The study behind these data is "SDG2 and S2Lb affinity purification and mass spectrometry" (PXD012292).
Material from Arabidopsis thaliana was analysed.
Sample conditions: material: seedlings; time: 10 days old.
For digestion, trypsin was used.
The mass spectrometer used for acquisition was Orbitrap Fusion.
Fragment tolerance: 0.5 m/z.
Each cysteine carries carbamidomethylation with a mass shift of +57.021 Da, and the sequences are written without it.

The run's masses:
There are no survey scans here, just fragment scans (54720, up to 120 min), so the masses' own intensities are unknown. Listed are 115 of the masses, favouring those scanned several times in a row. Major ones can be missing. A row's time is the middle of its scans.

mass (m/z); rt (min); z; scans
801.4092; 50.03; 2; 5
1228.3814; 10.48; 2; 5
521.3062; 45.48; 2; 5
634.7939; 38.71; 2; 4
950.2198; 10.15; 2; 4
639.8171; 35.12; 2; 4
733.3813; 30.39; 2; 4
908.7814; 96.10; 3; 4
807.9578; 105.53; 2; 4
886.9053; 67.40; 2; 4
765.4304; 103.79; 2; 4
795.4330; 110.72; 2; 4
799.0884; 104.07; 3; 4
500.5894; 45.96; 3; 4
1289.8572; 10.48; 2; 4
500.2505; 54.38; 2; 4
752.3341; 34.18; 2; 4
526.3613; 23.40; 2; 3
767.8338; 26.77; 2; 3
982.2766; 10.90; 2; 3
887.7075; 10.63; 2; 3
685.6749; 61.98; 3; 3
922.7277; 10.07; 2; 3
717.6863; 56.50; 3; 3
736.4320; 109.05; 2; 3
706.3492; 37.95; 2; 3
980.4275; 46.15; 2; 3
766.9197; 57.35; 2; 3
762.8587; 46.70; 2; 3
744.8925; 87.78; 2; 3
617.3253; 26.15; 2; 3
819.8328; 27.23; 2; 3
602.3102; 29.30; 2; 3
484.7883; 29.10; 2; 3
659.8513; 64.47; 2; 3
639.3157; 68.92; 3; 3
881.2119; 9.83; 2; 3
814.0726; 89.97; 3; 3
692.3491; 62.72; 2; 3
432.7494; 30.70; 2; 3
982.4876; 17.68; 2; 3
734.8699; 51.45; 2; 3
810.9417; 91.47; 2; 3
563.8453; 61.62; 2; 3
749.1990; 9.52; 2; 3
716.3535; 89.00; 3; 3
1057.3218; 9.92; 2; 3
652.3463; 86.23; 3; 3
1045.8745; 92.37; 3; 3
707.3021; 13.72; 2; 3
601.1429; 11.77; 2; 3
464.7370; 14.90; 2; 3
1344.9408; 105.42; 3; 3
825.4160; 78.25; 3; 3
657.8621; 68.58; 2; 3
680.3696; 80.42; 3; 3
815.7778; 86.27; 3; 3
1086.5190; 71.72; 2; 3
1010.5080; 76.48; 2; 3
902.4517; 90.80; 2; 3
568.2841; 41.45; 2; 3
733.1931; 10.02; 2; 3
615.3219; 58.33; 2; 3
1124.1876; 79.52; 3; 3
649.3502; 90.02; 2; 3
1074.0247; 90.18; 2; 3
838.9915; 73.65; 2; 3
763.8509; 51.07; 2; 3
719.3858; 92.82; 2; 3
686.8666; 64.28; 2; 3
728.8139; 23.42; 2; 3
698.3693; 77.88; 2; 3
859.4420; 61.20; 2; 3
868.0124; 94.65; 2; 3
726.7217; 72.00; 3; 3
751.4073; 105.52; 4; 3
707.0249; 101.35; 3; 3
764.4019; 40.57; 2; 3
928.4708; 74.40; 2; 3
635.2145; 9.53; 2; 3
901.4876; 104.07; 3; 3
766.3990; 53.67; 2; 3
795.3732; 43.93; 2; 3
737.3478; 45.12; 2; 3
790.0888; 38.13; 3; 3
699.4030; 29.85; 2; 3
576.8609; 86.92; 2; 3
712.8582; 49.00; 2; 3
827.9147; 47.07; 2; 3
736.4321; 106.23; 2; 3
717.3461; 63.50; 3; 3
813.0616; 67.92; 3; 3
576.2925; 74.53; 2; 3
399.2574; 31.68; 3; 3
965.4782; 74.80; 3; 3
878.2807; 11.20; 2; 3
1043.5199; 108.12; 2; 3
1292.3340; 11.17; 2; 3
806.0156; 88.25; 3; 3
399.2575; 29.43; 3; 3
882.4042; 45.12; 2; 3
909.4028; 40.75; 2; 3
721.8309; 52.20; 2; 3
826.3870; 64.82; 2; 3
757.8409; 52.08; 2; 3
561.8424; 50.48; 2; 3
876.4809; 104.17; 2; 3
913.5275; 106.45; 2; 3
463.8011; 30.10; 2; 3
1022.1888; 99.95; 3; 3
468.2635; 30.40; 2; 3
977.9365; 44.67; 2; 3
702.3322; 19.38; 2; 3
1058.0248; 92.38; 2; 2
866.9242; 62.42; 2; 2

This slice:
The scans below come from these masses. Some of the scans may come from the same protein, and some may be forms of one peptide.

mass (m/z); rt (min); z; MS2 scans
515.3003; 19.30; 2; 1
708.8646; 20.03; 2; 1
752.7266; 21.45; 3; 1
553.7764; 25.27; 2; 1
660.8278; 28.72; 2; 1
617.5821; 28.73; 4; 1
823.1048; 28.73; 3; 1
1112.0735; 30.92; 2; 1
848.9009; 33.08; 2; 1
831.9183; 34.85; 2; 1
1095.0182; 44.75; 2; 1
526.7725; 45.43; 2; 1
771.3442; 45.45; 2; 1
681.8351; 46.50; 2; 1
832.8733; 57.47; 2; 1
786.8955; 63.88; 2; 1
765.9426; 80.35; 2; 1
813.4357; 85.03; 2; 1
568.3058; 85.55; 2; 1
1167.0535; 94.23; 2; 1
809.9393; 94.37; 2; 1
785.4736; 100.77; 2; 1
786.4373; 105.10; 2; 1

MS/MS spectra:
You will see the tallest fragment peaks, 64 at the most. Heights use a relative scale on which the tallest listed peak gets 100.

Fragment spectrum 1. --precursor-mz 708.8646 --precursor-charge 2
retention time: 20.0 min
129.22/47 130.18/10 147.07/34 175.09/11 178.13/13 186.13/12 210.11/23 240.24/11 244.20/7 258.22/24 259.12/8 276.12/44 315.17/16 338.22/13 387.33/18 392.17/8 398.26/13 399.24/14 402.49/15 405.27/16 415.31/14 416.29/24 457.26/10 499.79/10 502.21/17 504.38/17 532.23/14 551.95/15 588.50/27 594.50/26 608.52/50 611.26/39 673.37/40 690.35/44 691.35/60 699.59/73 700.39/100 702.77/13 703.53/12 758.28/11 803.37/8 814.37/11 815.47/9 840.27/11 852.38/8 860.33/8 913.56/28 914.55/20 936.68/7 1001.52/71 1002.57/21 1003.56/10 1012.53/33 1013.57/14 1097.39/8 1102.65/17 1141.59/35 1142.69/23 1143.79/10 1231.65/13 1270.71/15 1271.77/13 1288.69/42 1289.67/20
Best hit: KGETPETAVVEEK - firm
Protein: Plasma membrane-associated cation-binding protein 1 (PCAP1, Q96262)
Interpreted peaks: 147.07 = y1, 186.13 = b2, 258.22 = y2-H2O, 276.12 = y2, 315.17 = b3, 398.26 = b4-H2O, 399.24 = b4-NH3, 405.27 = y3, 416.29 = b4, 457.26 = b9^2, 504.38 = y4, 551.95 = y10^2, 699.59 = p-H2O^2, 814.37 = b8, 913.56 = b9, 914.55 = b9 M+1, 1001.52 = y9, 1002.57 = y9 M+1, 1012.53 = b10, 1013.57 = b10 M+1, 1102.65 = y10, 1141.59 = b11, 1142.69 = b11 M+1, 1231.65 = y11, 1270.71 = b12, 1271.77 = b12 M+1, 1288.69 = y12, 1289.67 = y12 M+1

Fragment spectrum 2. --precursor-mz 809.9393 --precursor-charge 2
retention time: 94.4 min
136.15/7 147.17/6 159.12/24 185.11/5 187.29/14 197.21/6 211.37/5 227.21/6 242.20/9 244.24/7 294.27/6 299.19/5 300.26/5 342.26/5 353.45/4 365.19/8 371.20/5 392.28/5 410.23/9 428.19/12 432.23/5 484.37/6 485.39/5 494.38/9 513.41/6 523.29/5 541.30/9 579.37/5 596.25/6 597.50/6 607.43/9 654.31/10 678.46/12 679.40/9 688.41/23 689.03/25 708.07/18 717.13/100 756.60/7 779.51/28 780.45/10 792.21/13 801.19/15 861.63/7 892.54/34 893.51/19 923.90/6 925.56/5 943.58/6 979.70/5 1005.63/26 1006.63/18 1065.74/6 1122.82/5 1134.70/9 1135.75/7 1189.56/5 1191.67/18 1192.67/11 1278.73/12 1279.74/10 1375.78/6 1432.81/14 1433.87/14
Best hit: SVGPSGEILTALEAFK - firm
Protein: Phenylalanine ammonia-lyase 3 (PAL3, P45725)
Interpreted peaks: 147.17 = y1, 159.12 = a2, 187.29 = b2, 244.24 = b3, 294.27 = y2, 365.19 = y3, 410.23 = b5-H2O, 428.19 = b5, 494.38 = y4, 596.25 = b7-H2O, 607.43 = y5, 678.46 = y6, 688.41 = y13^2, 708.07 = y14-H2O^2, 717.13 = y14^2, 779.51 = y7, 780.45 = y7 M+1, 801.19 = p-H2O^2, 892.54 = y8, 893.51 = y8 M+1, 1005.63 = y9, 1006.63 = y9 M+1, 1134.70 = y10, 1135.75 = y10 M+1, 1191.67 = y11, 1192.67 = y11 M+1, 1278.73 = y12, 1279.74 = y12 M+1, 1375.78 = y13, 1432.81 = y14, 1433.87 = y14 M+1

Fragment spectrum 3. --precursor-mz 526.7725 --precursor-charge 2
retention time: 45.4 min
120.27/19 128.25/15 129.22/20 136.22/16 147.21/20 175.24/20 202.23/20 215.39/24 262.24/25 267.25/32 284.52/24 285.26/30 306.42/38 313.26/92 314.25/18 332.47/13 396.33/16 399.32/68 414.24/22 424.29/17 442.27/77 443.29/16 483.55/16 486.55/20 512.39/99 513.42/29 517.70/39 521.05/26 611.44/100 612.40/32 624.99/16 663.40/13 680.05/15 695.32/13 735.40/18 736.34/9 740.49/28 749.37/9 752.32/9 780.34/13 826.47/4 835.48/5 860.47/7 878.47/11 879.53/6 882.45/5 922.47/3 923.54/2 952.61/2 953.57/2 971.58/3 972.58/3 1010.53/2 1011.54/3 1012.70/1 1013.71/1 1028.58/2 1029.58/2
Best hit: no reliable match

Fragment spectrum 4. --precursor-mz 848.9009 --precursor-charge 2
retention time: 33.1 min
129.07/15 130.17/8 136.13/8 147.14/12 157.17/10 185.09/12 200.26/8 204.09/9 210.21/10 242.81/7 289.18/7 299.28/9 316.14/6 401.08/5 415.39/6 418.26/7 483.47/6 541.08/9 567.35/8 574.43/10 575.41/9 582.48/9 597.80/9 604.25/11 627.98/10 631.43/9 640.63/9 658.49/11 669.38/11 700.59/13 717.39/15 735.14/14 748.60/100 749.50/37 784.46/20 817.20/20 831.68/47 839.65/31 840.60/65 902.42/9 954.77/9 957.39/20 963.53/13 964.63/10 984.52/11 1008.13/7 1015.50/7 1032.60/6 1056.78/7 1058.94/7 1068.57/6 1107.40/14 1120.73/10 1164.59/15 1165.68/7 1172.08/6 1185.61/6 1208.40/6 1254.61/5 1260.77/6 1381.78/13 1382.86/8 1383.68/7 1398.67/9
Best hit: NSPPHGFNELADEAAK - firm
Protein: Disease resistance protein RLM3 (RLM3, Q9FT77)
Interpreted peaks: 129.07 = y1-H2O, 147.14 = y1, 185.09 = b2-NH3, 200.26 = y2-H2O, 289.18 = y3, 299.28 = b3, 418.26 = y4, 604.25 = y6, 717.39 = y7, 748.60 = y14^2, 839.65 = p-H2O^2, 1107.40 = y10, 1164.59 = y11 or b11, 1398.67 = y13

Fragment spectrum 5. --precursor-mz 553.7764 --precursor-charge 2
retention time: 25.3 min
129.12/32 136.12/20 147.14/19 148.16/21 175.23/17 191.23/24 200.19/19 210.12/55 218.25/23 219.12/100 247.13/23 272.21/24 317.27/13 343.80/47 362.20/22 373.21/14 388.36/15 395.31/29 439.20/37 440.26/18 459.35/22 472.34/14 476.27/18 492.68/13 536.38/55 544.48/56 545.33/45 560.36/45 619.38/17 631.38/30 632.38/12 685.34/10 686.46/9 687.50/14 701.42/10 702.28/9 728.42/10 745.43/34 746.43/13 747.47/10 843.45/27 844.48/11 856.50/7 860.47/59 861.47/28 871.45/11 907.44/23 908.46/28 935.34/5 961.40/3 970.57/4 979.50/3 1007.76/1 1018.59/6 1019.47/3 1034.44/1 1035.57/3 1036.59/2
Best hit: AQCQFVTPR - good
Protein: Peroxidase 23 (PER23, O80912) (or a close relative)
Interpreted peaks: 175.23 = y1, 200.19 = b2, 272.21 = y2, 373.21 = y3, 472.34 = y4, 544.48 = p-H2O^2, 619.38 = y5, 907.44 = y7, 1018.59 = y8-NH3, 1019.47 = y8-NH3 M+1, 1035.57 = y8, 1036.59 = y8 M+1

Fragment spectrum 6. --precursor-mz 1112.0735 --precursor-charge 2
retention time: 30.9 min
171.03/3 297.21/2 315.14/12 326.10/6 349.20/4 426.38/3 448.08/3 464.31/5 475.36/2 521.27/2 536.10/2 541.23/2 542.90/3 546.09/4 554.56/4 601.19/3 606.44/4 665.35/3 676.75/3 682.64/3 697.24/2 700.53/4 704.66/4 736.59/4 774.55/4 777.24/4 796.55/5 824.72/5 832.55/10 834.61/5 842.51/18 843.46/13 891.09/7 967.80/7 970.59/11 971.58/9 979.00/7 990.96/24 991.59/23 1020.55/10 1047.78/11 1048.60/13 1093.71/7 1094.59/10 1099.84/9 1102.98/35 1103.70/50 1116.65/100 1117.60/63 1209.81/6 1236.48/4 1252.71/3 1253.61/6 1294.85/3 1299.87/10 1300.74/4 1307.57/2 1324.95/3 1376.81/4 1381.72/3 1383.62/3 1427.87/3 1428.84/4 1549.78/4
Best hit: EIPVEEVKAEEPAKTEEPAK - good
Protein: Plasma membrane-associated cation-binding protein 1 (PCAP1, Q96262)
Interpreted peaks: 297.21 = y3-H2O, 315.14 = y3, 426.38 = y4-H2O, 697.24 = b6, 796.55 = b7, 970.59 = y9, 971.58 = y9 M+1, 990.96 = y18^2, 1047.78 = y19^2, 1099.84 = y10, 1102.98 = p-H2O^2, 1253.61 = b11, 1299.87 = y12, 1300.74 = y12 M+1, 1427.87 = y13, 1549.78 = b14

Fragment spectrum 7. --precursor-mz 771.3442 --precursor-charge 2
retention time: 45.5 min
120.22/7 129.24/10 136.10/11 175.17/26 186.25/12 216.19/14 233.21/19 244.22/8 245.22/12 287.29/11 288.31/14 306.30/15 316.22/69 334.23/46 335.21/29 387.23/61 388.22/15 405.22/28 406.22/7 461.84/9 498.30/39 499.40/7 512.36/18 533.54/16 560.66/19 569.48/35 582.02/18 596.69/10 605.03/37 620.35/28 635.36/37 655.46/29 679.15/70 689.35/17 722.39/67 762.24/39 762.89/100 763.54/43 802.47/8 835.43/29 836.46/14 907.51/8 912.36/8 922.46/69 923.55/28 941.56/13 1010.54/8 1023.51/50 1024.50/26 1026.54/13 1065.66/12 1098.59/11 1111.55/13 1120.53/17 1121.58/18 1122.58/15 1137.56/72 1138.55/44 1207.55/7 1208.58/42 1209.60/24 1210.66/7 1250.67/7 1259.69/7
Best hit: EGGSGSGSGSGSGRSSTK - firm
Protein: C2H2-type domain-containing protein (AXX17_At1g26990, A0A178WA86)
Interpreted peaks: 216.19 = a3, 244.22 = b3, 335.21 = y3, 405.22 = y4-NH3, 406.22 = y4-NH3 M+1, 635.36 = y6, 722.39 = y7, 762.24 = p-H2O^2, 907.51 = b12, 1010.54 = y11, 1120.53 = b14, 1137.56 = y13-NH3, 1138.55 = y13-NH3 M+1, 1207.55 = b15

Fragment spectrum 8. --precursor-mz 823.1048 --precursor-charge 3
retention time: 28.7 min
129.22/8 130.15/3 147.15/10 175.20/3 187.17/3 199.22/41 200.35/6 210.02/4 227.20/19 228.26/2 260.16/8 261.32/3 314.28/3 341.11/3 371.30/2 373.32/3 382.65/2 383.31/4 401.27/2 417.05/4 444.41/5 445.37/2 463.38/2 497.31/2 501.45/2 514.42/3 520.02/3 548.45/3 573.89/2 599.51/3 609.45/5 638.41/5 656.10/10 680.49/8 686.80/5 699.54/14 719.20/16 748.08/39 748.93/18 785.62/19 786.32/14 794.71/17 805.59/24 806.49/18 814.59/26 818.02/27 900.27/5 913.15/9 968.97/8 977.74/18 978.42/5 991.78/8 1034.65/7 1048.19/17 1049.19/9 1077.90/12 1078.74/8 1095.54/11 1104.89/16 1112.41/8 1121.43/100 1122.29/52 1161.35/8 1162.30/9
Best hit: IISSIEQKEESKGNEDHVAIIK - firm
Protein: 14-3-3-like protein GF14 psi (GRF3, P42644)
Interpreted peaks: 129.22 = y1-H2O, 147.15 = y1, 187.17 = y3^2, 199.22 = a2, 227.20 = b2, 260.16 = y2, 314.28 = b3, 373.32 = y3, 383.31 = b4-H2O, 401.27 = b4, 444.41 = y4, 445.37 = y4 M+1, 514.42 = b5, 520.02 = y9^2, 548.45 = y10^2, 656.10 = y12^2, 680.49 = y6, 686.80 = b12^2, 748.08 = y20^3, 913.15 = y16^2, 977.74 = y17^2, 1048.19 = b19^2, 1077.90 = y19^2, 1095.54 = y10, 1104.89 = b20^2, 1121.43 = y20^2, 1161.35 = b21^2

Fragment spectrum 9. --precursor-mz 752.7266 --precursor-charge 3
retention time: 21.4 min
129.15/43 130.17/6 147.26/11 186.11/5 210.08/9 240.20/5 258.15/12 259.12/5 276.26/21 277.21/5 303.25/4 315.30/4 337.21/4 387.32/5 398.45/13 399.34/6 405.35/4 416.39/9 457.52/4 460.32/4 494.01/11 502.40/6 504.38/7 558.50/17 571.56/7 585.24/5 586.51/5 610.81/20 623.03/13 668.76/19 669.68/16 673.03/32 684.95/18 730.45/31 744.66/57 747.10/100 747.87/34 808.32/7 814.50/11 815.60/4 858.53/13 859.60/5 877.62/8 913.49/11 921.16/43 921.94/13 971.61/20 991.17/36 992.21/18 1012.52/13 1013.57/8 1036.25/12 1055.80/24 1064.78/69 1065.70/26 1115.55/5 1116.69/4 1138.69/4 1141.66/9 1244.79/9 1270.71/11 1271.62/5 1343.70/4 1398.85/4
Compared with scan 1, this peptide measures about 839.44 Da heavier. The peaks in common include scan 1's b9^2, b10, b11, b12, y1, y2, y3 and y4. Shifted by that mass, divided by the ion's charge: that scan's y10^2 to 971.61 (y17^2 here).
Best hit: KGETPETAVVEEKKPEVEEK - firm
Protein: Plasma membrane-associated cation-binding protein 1 (PCAP1, Q96262)
Interpreted peaks: 129.15 = y1-H2O, 147.26 = y1, 186.11 = b2, 258.15 = y2-H2O, 276.26 = y2, 315.30 = b3, 387.32 = y3-H2O, 405.35 = y3, 416.39 = b4, 457.52 = b9^2, 494.01 = y8^2, 504.38 = y4, 558.50 = y9^2, 571.56 = b11^2, 585.24 = b16^3, 623.03 = y10^2, 730.45 = y6, 747.10 = p-H2O^3, 808.32 = y14^2, 814.50 = b8, 815.60 = b8 M+1, 858.53 = y7, 859.60 = y7 M+1, 913.49 = b9, 921.16 = y16^2, 971.61 = y17^2, 991.17 = b18^2, 1012.52 = b10, 1013.57 = b10 M+1, 1036.25 = y18^2, 1055.80 = b19^2 or y19-H2O^2, 1064.78 = y19^2, 1115.55 = y9, 1116.69 = y9 M+1, 1141.66 = b11, 1244.79 = y10, 1270.71 = b12, 1271.62 = b12 M+1, 1343.70 = y11, 1398.85 = b13

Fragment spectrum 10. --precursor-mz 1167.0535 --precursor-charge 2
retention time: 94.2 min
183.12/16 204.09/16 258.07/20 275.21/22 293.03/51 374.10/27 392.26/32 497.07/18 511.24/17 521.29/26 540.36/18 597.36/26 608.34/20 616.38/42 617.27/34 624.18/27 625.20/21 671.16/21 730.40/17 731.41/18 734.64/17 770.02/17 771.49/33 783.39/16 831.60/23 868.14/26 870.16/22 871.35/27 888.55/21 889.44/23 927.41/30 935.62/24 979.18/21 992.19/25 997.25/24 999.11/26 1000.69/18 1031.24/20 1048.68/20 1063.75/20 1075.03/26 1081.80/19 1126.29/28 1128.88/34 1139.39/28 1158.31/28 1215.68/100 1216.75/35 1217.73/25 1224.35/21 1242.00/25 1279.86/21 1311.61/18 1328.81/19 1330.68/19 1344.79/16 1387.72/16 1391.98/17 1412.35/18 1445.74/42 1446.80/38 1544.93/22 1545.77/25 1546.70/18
Best hit: EYVFSYVDDPSSLTNPLMQK - firm
Protein: Phenylalanine ammonia-lyase 3 (PAL3, P45725)
Interpreted peaks: 275.21 = y2, 293.03 = b2, 392.26 = b3, 511.24 = a4, 521.29 = b4-H2O, 608.34 = b5-H2O, 616.38 = y5, 730.40 = y6, 771.49 = b6-H2O, 831.60 = y7, 888.55 = b7, 1158.31 = p-H2O^2, 1215.68 = y11, 1216.75 = y11 M+1, 1330.68 = y12, 1445.74 = y13, 1446.80 = y13 M+1, 1544.93 = y14, 1545.77 = y14 M+1

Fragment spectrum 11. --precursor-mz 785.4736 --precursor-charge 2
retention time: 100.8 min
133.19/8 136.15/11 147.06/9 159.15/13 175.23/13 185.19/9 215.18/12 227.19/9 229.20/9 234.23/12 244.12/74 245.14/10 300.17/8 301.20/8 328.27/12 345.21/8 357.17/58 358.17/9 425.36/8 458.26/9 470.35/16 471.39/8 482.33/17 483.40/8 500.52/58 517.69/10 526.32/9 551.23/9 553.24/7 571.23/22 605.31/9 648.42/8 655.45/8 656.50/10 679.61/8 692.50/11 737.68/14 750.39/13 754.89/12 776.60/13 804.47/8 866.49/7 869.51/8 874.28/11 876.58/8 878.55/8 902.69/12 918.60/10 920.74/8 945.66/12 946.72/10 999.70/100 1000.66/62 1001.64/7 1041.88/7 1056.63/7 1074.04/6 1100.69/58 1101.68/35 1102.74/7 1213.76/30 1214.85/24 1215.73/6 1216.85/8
Best hit: DQIITPPLPLPPLR - firm
Protein: Late embryogenesis abundant protein LEA-2 subgroup domain-containing protein (AXX17_At4g01770, A0A178V497)
Interpreted peaks: 175.23 = y1, 244.12 = b2, 357.17 = b3, 358.17 = b3 M+1, 470.35 = b4, 482.33 = y4, 500.52 = y9^2, 553.24 = b5-H2O, 571.23 = b5, 692.50 = y6, 776.60 = p-H2O^2, 878.55 = b8, 902.69 = y8, 999.70 = y9, 1000.66 = y9 M+1, 1100.69 = y10, 1101.68 = y10 M+1, 1213.76 = y11, 1214.85 = y11 M+1

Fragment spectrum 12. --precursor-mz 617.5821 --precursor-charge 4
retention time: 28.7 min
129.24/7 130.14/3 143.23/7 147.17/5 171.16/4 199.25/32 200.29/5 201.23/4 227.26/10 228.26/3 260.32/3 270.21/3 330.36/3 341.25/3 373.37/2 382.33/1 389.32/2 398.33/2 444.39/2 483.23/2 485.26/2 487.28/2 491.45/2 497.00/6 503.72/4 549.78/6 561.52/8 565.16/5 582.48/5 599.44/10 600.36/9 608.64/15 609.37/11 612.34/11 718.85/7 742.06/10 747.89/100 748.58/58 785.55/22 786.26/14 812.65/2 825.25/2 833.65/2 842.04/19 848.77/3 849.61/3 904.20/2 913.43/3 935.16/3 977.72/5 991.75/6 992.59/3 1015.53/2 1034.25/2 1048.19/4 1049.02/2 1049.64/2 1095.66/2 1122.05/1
The same neutral mass as scan 8, at another charge and at about the same time. Recurring here: that scan's b2, b19^2, y1, y2, y3, y4, y17^2 and y20^3.
Best hit: IISSIEQKEESKGNEDHVAIIK - firm
Protein: 14-3-3-like protein GF14 psi (GRF3, P42644)
Interpreted peaks: 147.17 = y1, 199.25 = a2, 227.26 = b2, 260.32 = y2, 373.37 = y3, 444.39 = y4, 609.37 = y16^3, 612.34 = y11^2, 742.06 = y20-H2O^3 or y20-NH3^3, 747.89 = y20^3, 977.72 = y17^2, 1048.19 = b19^2

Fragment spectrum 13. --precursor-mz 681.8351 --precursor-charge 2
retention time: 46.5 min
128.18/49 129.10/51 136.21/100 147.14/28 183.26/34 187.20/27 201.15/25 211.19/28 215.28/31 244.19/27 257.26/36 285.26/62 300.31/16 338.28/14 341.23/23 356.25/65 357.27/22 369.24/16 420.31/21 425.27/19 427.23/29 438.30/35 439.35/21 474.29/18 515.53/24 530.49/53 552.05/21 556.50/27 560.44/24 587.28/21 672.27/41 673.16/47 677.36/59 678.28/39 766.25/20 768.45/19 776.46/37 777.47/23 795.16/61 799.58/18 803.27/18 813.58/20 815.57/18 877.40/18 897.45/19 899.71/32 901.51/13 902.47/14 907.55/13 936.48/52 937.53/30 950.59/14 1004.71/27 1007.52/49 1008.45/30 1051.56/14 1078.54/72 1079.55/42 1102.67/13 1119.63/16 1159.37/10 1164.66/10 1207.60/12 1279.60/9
Best hit: (+42.01)-LEAACVGTVESGK - fair
Protein: Cytosolic isocitrate dehydrogenase [NADP] (CICDH, Q9SRZ6), if the peptide is right
Interpreted peaks: 128.18 = a1, 129.10 = y1-H2O, 147.14 = y1, 187.20 = y2-NH3, 257.26 = a2, 285.26 = b2, 338.28 = b3-H2O, 356.25 = b3, 357.27 = b3 M+1, 420.31 = y4, 427.23 = b4, 587.28 = b5, 673.16 = p-H2O^2, 677.36 = y7, 776.46 = y8, 777.47 = y8 M+1, 936.48 = y9, 937.53 = y9 M+1, 1007.52 = y10, 1008.45 = y10 M+1, 1078.54 = y11, 1079.55 = y11 M+1, 1207.60 = y12

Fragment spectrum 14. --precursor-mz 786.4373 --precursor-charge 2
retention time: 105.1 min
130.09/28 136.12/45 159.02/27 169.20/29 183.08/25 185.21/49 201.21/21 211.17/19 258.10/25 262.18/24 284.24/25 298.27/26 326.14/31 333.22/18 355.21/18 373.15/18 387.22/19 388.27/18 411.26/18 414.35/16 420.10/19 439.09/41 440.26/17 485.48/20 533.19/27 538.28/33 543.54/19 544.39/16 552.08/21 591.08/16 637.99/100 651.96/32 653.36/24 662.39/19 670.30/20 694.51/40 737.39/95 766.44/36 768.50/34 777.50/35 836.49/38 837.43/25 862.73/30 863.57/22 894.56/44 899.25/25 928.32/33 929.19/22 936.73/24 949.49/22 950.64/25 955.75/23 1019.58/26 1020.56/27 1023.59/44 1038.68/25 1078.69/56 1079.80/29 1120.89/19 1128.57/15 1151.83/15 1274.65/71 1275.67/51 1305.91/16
Best hit: LALPVEIVPFCWK - firm
Protein: Probable ribose-5-phosphate isomerase 2 (RPI2, Q9ZU38)
Interpreted peaks: 130.09 = y1-NH3, 159.02 = immonium W, 185.21 = b2, 298.27 = b3, 333.22 = y2, 637.99 = y10^2, 694.51 = y11^2, 737.39 = y5, 777.50 = p-H2O^2, 836.49 = y6, 837.43 = y6 M+1, 949.49 = y7, 1078.69 = y8, 1274.65 = y10, 1275.67 = y10 M+1

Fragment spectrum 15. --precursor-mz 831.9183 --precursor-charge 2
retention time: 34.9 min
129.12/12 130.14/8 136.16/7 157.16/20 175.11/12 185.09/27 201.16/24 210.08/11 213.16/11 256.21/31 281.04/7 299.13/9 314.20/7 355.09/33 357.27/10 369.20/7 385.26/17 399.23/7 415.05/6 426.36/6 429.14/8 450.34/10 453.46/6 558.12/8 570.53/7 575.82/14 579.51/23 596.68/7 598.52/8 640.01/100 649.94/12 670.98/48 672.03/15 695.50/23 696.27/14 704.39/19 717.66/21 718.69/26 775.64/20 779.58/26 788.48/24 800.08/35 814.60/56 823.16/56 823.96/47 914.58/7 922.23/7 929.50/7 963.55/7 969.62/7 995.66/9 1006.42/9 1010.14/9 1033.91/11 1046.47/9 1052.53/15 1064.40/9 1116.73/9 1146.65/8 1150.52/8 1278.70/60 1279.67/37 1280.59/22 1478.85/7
Best hit: ALAEPEGETDTVFRK - firm
Protein: Phenylalanine ammonia-lyase 3 (PAL3, P45725)
Interpreted peaks: 129.12 = y1-H2O, 157.16 = a2, 185.09 = b2, 256.21 = b3, 357.27 = a4, 385.26 = b4, 450.34 = y3, 640.01 = y11^2, 695.50 = y12-H2O^2, 704.39 = y12^2, 823.16 = p-H2O^2, 995.66 = y8, 1052.53 = y9, 1278.70 = y11, 1279.67 = y11 M+1, 1478.85 = y13

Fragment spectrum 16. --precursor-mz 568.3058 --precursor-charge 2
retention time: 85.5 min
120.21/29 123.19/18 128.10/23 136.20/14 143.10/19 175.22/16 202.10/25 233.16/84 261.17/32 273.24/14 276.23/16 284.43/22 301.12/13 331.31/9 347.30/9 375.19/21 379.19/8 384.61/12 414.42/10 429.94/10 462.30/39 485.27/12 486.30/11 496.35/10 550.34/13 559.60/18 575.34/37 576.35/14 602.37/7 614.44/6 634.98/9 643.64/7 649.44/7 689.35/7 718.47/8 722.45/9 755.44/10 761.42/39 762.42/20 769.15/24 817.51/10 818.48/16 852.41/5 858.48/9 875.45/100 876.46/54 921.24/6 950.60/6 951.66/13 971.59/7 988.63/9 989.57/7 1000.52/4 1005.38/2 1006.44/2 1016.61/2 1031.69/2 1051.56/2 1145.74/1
Best hit: FLNWLWTR - firm
Protein: Phosphoglycerate mutase-like protein 1 (At5g64460, Q9FGF0)
Interpreted peaks: 175.22 = y1, 233.16 = a2, 261.17 = b2, 276.23 = y2, 347.30 = a3, 375.19 = b3, 462.30 = y3, 559.60 = p-H2O^2, 575.34 = y4, 576.35 = y4 M+1, 761.42 = y5, 762.42 = y5 M+1, 858.48 = y6-NH3, 875.45 = y6, 876.46 = y6 M+1, 971.59 = y7-NH3, 988.63 = y7, 989.57 = y7 M+1

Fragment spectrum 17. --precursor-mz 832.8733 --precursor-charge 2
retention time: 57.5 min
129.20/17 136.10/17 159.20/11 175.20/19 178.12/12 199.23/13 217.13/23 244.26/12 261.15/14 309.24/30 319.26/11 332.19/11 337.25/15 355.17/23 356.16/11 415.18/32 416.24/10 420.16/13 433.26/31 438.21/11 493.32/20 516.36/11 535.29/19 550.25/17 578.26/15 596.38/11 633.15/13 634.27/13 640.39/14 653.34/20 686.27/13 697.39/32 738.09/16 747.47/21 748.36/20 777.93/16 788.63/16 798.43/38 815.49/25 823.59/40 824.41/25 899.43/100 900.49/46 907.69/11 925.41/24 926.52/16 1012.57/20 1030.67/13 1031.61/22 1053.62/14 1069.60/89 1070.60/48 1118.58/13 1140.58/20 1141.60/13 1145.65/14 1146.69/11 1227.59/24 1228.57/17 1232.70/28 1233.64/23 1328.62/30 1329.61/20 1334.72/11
Best hit: DTDTYGITTGFGSSSR - firm
Protein: Phenylalanine ammonia-lyase 3 (PAL3, P45725)
Interpreted peaks: 136.10 = immonium Y, 175.20 = y1, 199.23 = b2-H2O, 217.13 = b2, 332.19 = b3, 415.18 = b4-H2O, 416.24 = b4-H2O M+1, 433.26 = b4, 493.32 = y5, 535.29 = y11^2, 578.26 = b5-H2O, 596.38 = b5, 640.39 = y6, 653.34 = b6, 697.39 = y7, 798.43 = y8, 823.59 = p-H2O^2, 899.43 = y9, 900.49 = y9 M+1, 1012.57 = y10, 1069.60 = y11, 1070.60 = y11 M+1, 1232.70 = y12, 1233.64 = y12 M+1

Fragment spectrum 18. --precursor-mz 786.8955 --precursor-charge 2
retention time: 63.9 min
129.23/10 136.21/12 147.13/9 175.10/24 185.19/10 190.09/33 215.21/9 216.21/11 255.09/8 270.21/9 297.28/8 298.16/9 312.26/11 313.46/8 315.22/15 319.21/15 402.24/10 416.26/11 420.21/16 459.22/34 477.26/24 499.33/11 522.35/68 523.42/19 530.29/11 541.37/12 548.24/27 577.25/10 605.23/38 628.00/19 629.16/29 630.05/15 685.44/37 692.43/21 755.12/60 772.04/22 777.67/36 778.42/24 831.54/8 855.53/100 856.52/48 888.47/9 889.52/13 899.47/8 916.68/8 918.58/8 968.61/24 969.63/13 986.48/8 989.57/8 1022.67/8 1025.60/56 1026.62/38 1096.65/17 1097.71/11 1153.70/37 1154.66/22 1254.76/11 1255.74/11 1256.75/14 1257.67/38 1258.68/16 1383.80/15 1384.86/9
Best hit: (+42.01)-M(+15.99)ETGAGIGLYPLHR - firm
Protein: Phosphoglycerate mutase-like protein 1 (At5g64460, Q9FGF0)
Interpreted peaks: 136.21 = immonium Y, 175.10 = y1, 190.09 = b1, 312.26 = y2, 319.21 = b2, 402.24 = b3-H2O, 420.21 = b3, 459.22 = b4-H2O, 477.26 = b4, 522.35 = y4, 523.42 = y4 M+1, 530.29 = b5-H2O, 548.24 = b5, 577.25 = a6, 605.23 = b6, 628.00 = y12^2, 685.44 = y5, 692.43 = y13^2, 777.67 = p-H2O^2, 855.53 = y7, 856.52 = y7 M+1, 888.47 = b9, 968.61 = y8, 969.63 = y8 M+1, 1025.60 = y9, 1026.62 = y9 M+1, 1096.65 = y10, 1097.71 = y10 M+1, 1153.70 = y11, 1154.66 = y11 M+1, 1254.76 = y12, 1383.80 = y13, 1384.86 = y13 M+1

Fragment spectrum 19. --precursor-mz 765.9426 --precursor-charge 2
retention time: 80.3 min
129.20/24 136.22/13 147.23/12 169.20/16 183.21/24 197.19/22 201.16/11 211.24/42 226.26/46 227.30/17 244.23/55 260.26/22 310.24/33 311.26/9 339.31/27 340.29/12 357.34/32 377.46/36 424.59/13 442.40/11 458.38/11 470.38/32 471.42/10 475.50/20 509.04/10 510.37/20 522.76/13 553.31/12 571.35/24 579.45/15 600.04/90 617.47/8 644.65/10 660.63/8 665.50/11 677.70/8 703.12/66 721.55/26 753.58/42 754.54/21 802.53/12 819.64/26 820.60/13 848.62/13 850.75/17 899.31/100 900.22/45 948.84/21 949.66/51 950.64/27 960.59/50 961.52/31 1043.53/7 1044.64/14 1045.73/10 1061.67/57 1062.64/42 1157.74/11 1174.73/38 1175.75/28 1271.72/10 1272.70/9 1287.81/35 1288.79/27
Best hit: DKLITPFVELDIK - firm
Protein: Cytosolic isocitrate dehydrogenase [NADP] (CICDH, Q9SRZ6)
Interpreted peaks: 129.20 = y1-H2O, 147.23 = y1, 226.26 = b2-H2O, 244.23 = b2, 260.26 = y2, 339.31 = b3-H2O, 357.34 = b3, 442.40 = a4, 470.38 = b4, 471.42 = b4 M+1, 553.31 = b5-H2O, 571.35 = b5, 617.47 = y5, 644.65 = y11^2, 960.59 = y8, 961.52 = y8 M+1, 1044.64 = y9-NH3, 1045.73 = y9-NH3 M+1, 1061.67 = y9, 1062.64 = y9 M+1, 1157.74 = y10-NH3, 1174.73 = y10, 1175.75 = y10 M+1, 1271.72 = b11, 1272.70 = b11 M+1, 1287.81 = y11, 1288.79 = y11 M+1

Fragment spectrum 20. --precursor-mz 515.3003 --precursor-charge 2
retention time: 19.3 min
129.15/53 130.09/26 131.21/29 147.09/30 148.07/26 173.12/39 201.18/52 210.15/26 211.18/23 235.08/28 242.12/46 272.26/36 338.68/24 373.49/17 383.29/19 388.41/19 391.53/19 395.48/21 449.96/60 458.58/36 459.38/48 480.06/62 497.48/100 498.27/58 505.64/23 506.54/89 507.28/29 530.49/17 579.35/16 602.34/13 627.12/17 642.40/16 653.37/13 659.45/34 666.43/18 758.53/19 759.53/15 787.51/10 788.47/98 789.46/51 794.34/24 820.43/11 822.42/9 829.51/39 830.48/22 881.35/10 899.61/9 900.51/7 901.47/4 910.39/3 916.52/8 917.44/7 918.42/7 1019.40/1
Best hit: AEAVEAALKK - firm
Protein: 6-phosphogluconolactonase 3, chloroplastic (PGL3, Q84WW2)
Interpreted peaks: 129.15 = y1-H2O, 147.09 = y1, 173.12 = a2, 201.18 = b2, 272.26 = b3, 388.41 = y3, 459.38 = y4, 480.06 = y9^2, 506.54 = p-H2O^2, 530.49 = y5, 642.40 = b7 or y6-NH3, 659.45 = y6, 758.53 = y7, 829.51 = y8, 830.48 = y8 M+1

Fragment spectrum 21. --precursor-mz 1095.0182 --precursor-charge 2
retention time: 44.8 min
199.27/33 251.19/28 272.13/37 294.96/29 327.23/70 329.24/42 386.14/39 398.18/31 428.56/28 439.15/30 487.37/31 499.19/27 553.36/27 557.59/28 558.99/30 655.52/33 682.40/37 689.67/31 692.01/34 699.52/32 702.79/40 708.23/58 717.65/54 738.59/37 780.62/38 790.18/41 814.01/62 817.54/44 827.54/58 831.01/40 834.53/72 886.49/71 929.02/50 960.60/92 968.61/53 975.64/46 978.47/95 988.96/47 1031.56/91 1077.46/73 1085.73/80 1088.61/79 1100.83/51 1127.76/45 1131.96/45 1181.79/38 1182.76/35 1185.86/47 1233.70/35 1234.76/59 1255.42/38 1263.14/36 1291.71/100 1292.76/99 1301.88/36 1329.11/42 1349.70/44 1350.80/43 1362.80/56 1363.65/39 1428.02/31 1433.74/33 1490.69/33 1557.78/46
Best hit: VVQAEATGAEDSGGIDSDLQAR - good
Protein: Vacuolar protein sorting-associated protein 2 homolog 1 (VPS2.1, Q9SKI2)
Interpreted peaks: 199.27 = b2, 327.23 = b3, 398.18 = b4, 487.37 = y4, 499.19 = a5, 689.67 = y6, 699.52 = b7, 717.65 = y14^2, 827.54 = b9, 1031.56 = y10, 1233.70 = y12, 1362.80 = y13, 1363.65 = y13 M+1, 1433.74 = y14, 1490.69 = y15

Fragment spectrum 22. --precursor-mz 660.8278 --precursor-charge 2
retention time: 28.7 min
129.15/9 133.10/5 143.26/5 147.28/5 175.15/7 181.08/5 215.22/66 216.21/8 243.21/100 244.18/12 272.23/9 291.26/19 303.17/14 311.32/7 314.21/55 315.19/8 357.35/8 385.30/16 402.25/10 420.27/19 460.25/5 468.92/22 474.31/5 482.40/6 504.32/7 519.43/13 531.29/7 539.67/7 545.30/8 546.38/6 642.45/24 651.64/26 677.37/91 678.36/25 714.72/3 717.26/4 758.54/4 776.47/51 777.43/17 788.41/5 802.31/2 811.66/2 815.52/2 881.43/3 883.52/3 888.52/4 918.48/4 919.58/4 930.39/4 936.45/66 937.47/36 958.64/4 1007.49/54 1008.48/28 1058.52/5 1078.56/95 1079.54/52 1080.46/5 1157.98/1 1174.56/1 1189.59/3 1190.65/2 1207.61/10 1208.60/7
Best hit: LEAACVGTVESGK - firm
Protein: Cytosolic isocitrate dehydrogenase [NADP] (CICDH, Q9SRZ6)
Interpreted peaks: 129.15 = y1-H2O, 147.28 = y1, 215.22 = a2, 243.21 = b2, 291.26 = y3, 314.21 = b3, 357.35 = a4, 385.30 = b4, 402.25 = y4-H2O, 420.27 = y4, 468.92 = y9^2, 504.32 = y10^2, 519.43 = y5, 545.30 = b5, 651.64 = p-H2O^2, 677.37 = y7, 678.36 = y7 M+1, 758.54 = y8-H2O, 776.47 = y8, 777.43 = y8 M+1, 802.31 = b8, 883.52 = b9-H2O, 918.48 = y9-H2O, 936.45 = y9, 937.47 = y9 M+1, 1007.49 = y10, 1008.48 = y10 M+1, 1078.56 = y11, 1079.54 = y11 M+1, 1174.56 = b12, 1189.59 = y12-H2O, 1207.61 = y12, 1208.60 = y12 M+1

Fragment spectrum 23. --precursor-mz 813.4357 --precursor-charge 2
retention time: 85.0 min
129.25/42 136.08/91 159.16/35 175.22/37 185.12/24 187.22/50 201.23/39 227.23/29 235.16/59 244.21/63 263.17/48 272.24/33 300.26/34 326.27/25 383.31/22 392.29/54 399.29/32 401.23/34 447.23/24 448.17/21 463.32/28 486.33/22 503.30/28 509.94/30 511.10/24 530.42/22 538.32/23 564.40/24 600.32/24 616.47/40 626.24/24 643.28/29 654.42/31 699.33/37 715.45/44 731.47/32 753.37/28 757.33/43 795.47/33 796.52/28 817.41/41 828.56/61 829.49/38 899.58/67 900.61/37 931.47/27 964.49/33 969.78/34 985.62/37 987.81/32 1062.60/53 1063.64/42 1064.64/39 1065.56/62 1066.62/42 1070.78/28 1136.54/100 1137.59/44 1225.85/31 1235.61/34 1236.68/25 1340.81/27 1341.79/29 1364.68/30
Best hit: VSVDYYAIVICVPK - firm
Protein: ATP phosphoribosyltransferase 1, chloroplastic (HISN1A, Q9S762)
Interpreted peaks: 136.08 = immonium Y, 159.16 = a2, 187.22 = b2, 227.23 = y2-NH3, 244.21 = y2, 326.27 = y3-NH3, 383.31 = b4-H2O, 401.23 = b4, 486.33 = y4-NH3, 503.30 = y4, 564.40 = b5, 616.47 = y5, 699.33 = a6, 715.45 = y6, 828.56 = y7, 829.49 = y7 M+1, 899.58 = y8, 900.61 = y8 M+1, 1062.60 = y9, 1063.64 = y9 M+1, 1225.85 = y10, 1340.81 = y11, 1364.68 = b12-H2O

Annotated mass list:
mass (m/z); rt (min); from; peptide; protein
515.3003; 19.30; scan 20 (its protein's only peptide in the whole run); AEAVEAALKK; PGL3 (rests on one peptide)
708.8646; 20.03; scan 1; KGETPETAVVEEK; PCAP1
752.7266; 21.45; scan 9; KGETPETAVVEEKKPEVEEK; PCAP1
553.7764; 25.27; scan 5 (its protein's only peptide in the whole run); AQCQFVTPR; PER23 (or a close relative) (rests on one peptide)
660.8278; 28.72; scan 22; LEAACVGTVESGK; CICDH
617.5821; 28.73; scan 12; IISSIEQKEESKGNEDHVAIIK; GRF3
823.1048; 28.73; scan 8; IISSIEQKEESKGNEDHVAIIK; GRF3
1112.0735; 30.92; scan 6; EIPVEEVKAEEPAKTEEPAK; PCAP1
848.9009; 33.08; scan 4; NSPPHGFNELADEAAK; RLM3
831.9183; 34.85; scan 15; ALAEPEGETDTVFRK; PAL3
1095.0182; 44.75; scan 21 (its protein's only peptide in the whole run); VVQAEATGAEDSGGIDSDLQAR; VPS2.1 (rests on one peptide)
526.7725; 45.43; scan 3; not assigned; -
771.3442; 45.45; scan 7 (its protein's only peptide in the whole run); EGGSGSGSGSGSGRSSTK; C2H2-type domain-containing protein (A0A178WA86) (rests on one peptide)
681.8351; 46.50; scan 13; (+42.01)-LEAACVGTVESGK (uncertain); CICDH, if the peptide is right
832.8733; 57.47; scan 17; DTDTYGITTGFGSSSR; PAL3
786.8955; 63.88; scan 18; (+42.01)-M(+15.99)ETGAGIGLYPLHR; At5g64460
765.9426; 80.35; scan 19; DKLITPFVELDIK; CICDH
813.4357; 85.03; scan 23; VSVDYYAIVICVPK; HISN1A
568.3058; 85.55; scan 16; FLNWLWTR; At5g64460
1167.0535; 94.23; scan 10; EYVFSYVDDPSSLTNPLMQK; PAL3
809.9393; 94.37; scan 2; SVGPSGEILTALEAFK; PAL3
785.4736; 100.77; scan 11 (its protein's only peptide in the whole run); DQIITPPLPLPPLR; Late embryogenesis abundant protein LEA-2 subgroup domain-containing protein (A0A178V497) (rests on one peptide)
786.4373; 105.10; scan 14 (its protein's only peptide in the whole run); LALPVEIVPFCWK; RPI2 (rests on one peptide)

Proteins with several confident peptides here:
- Scans 1, 6 and 9: 3 peptides of Plasma membrane-associated cation-binding protein 1 (PCAP1, Q96262). These scans cover residues 138-157 and 174-193 of its 225 residues.
- Scans 2, 10, 15 and 17: 4 peptides of Phenylalanine ammonia-lyase 3 (PAL3, P45725). These scans cover residues 90-105, 213-228, 554-573 and 582-596 of its 694 residues.
- Scans 16 and 18: 2 peptides of Phosphoglycerate mutase-like protein 1 (At5g64460, Q9FGF0). These scans cover residues 1-14 and 189-196 of its 282 residues.
- Scans 19 and 22: 2 peptides of Cytosolic isocitrate dehydrogenase [NADP] (CICDH, Q9SRZ6). These scans cover residues 30-42 and 359-371 of its 410 residues. Scan 13 may belong here too.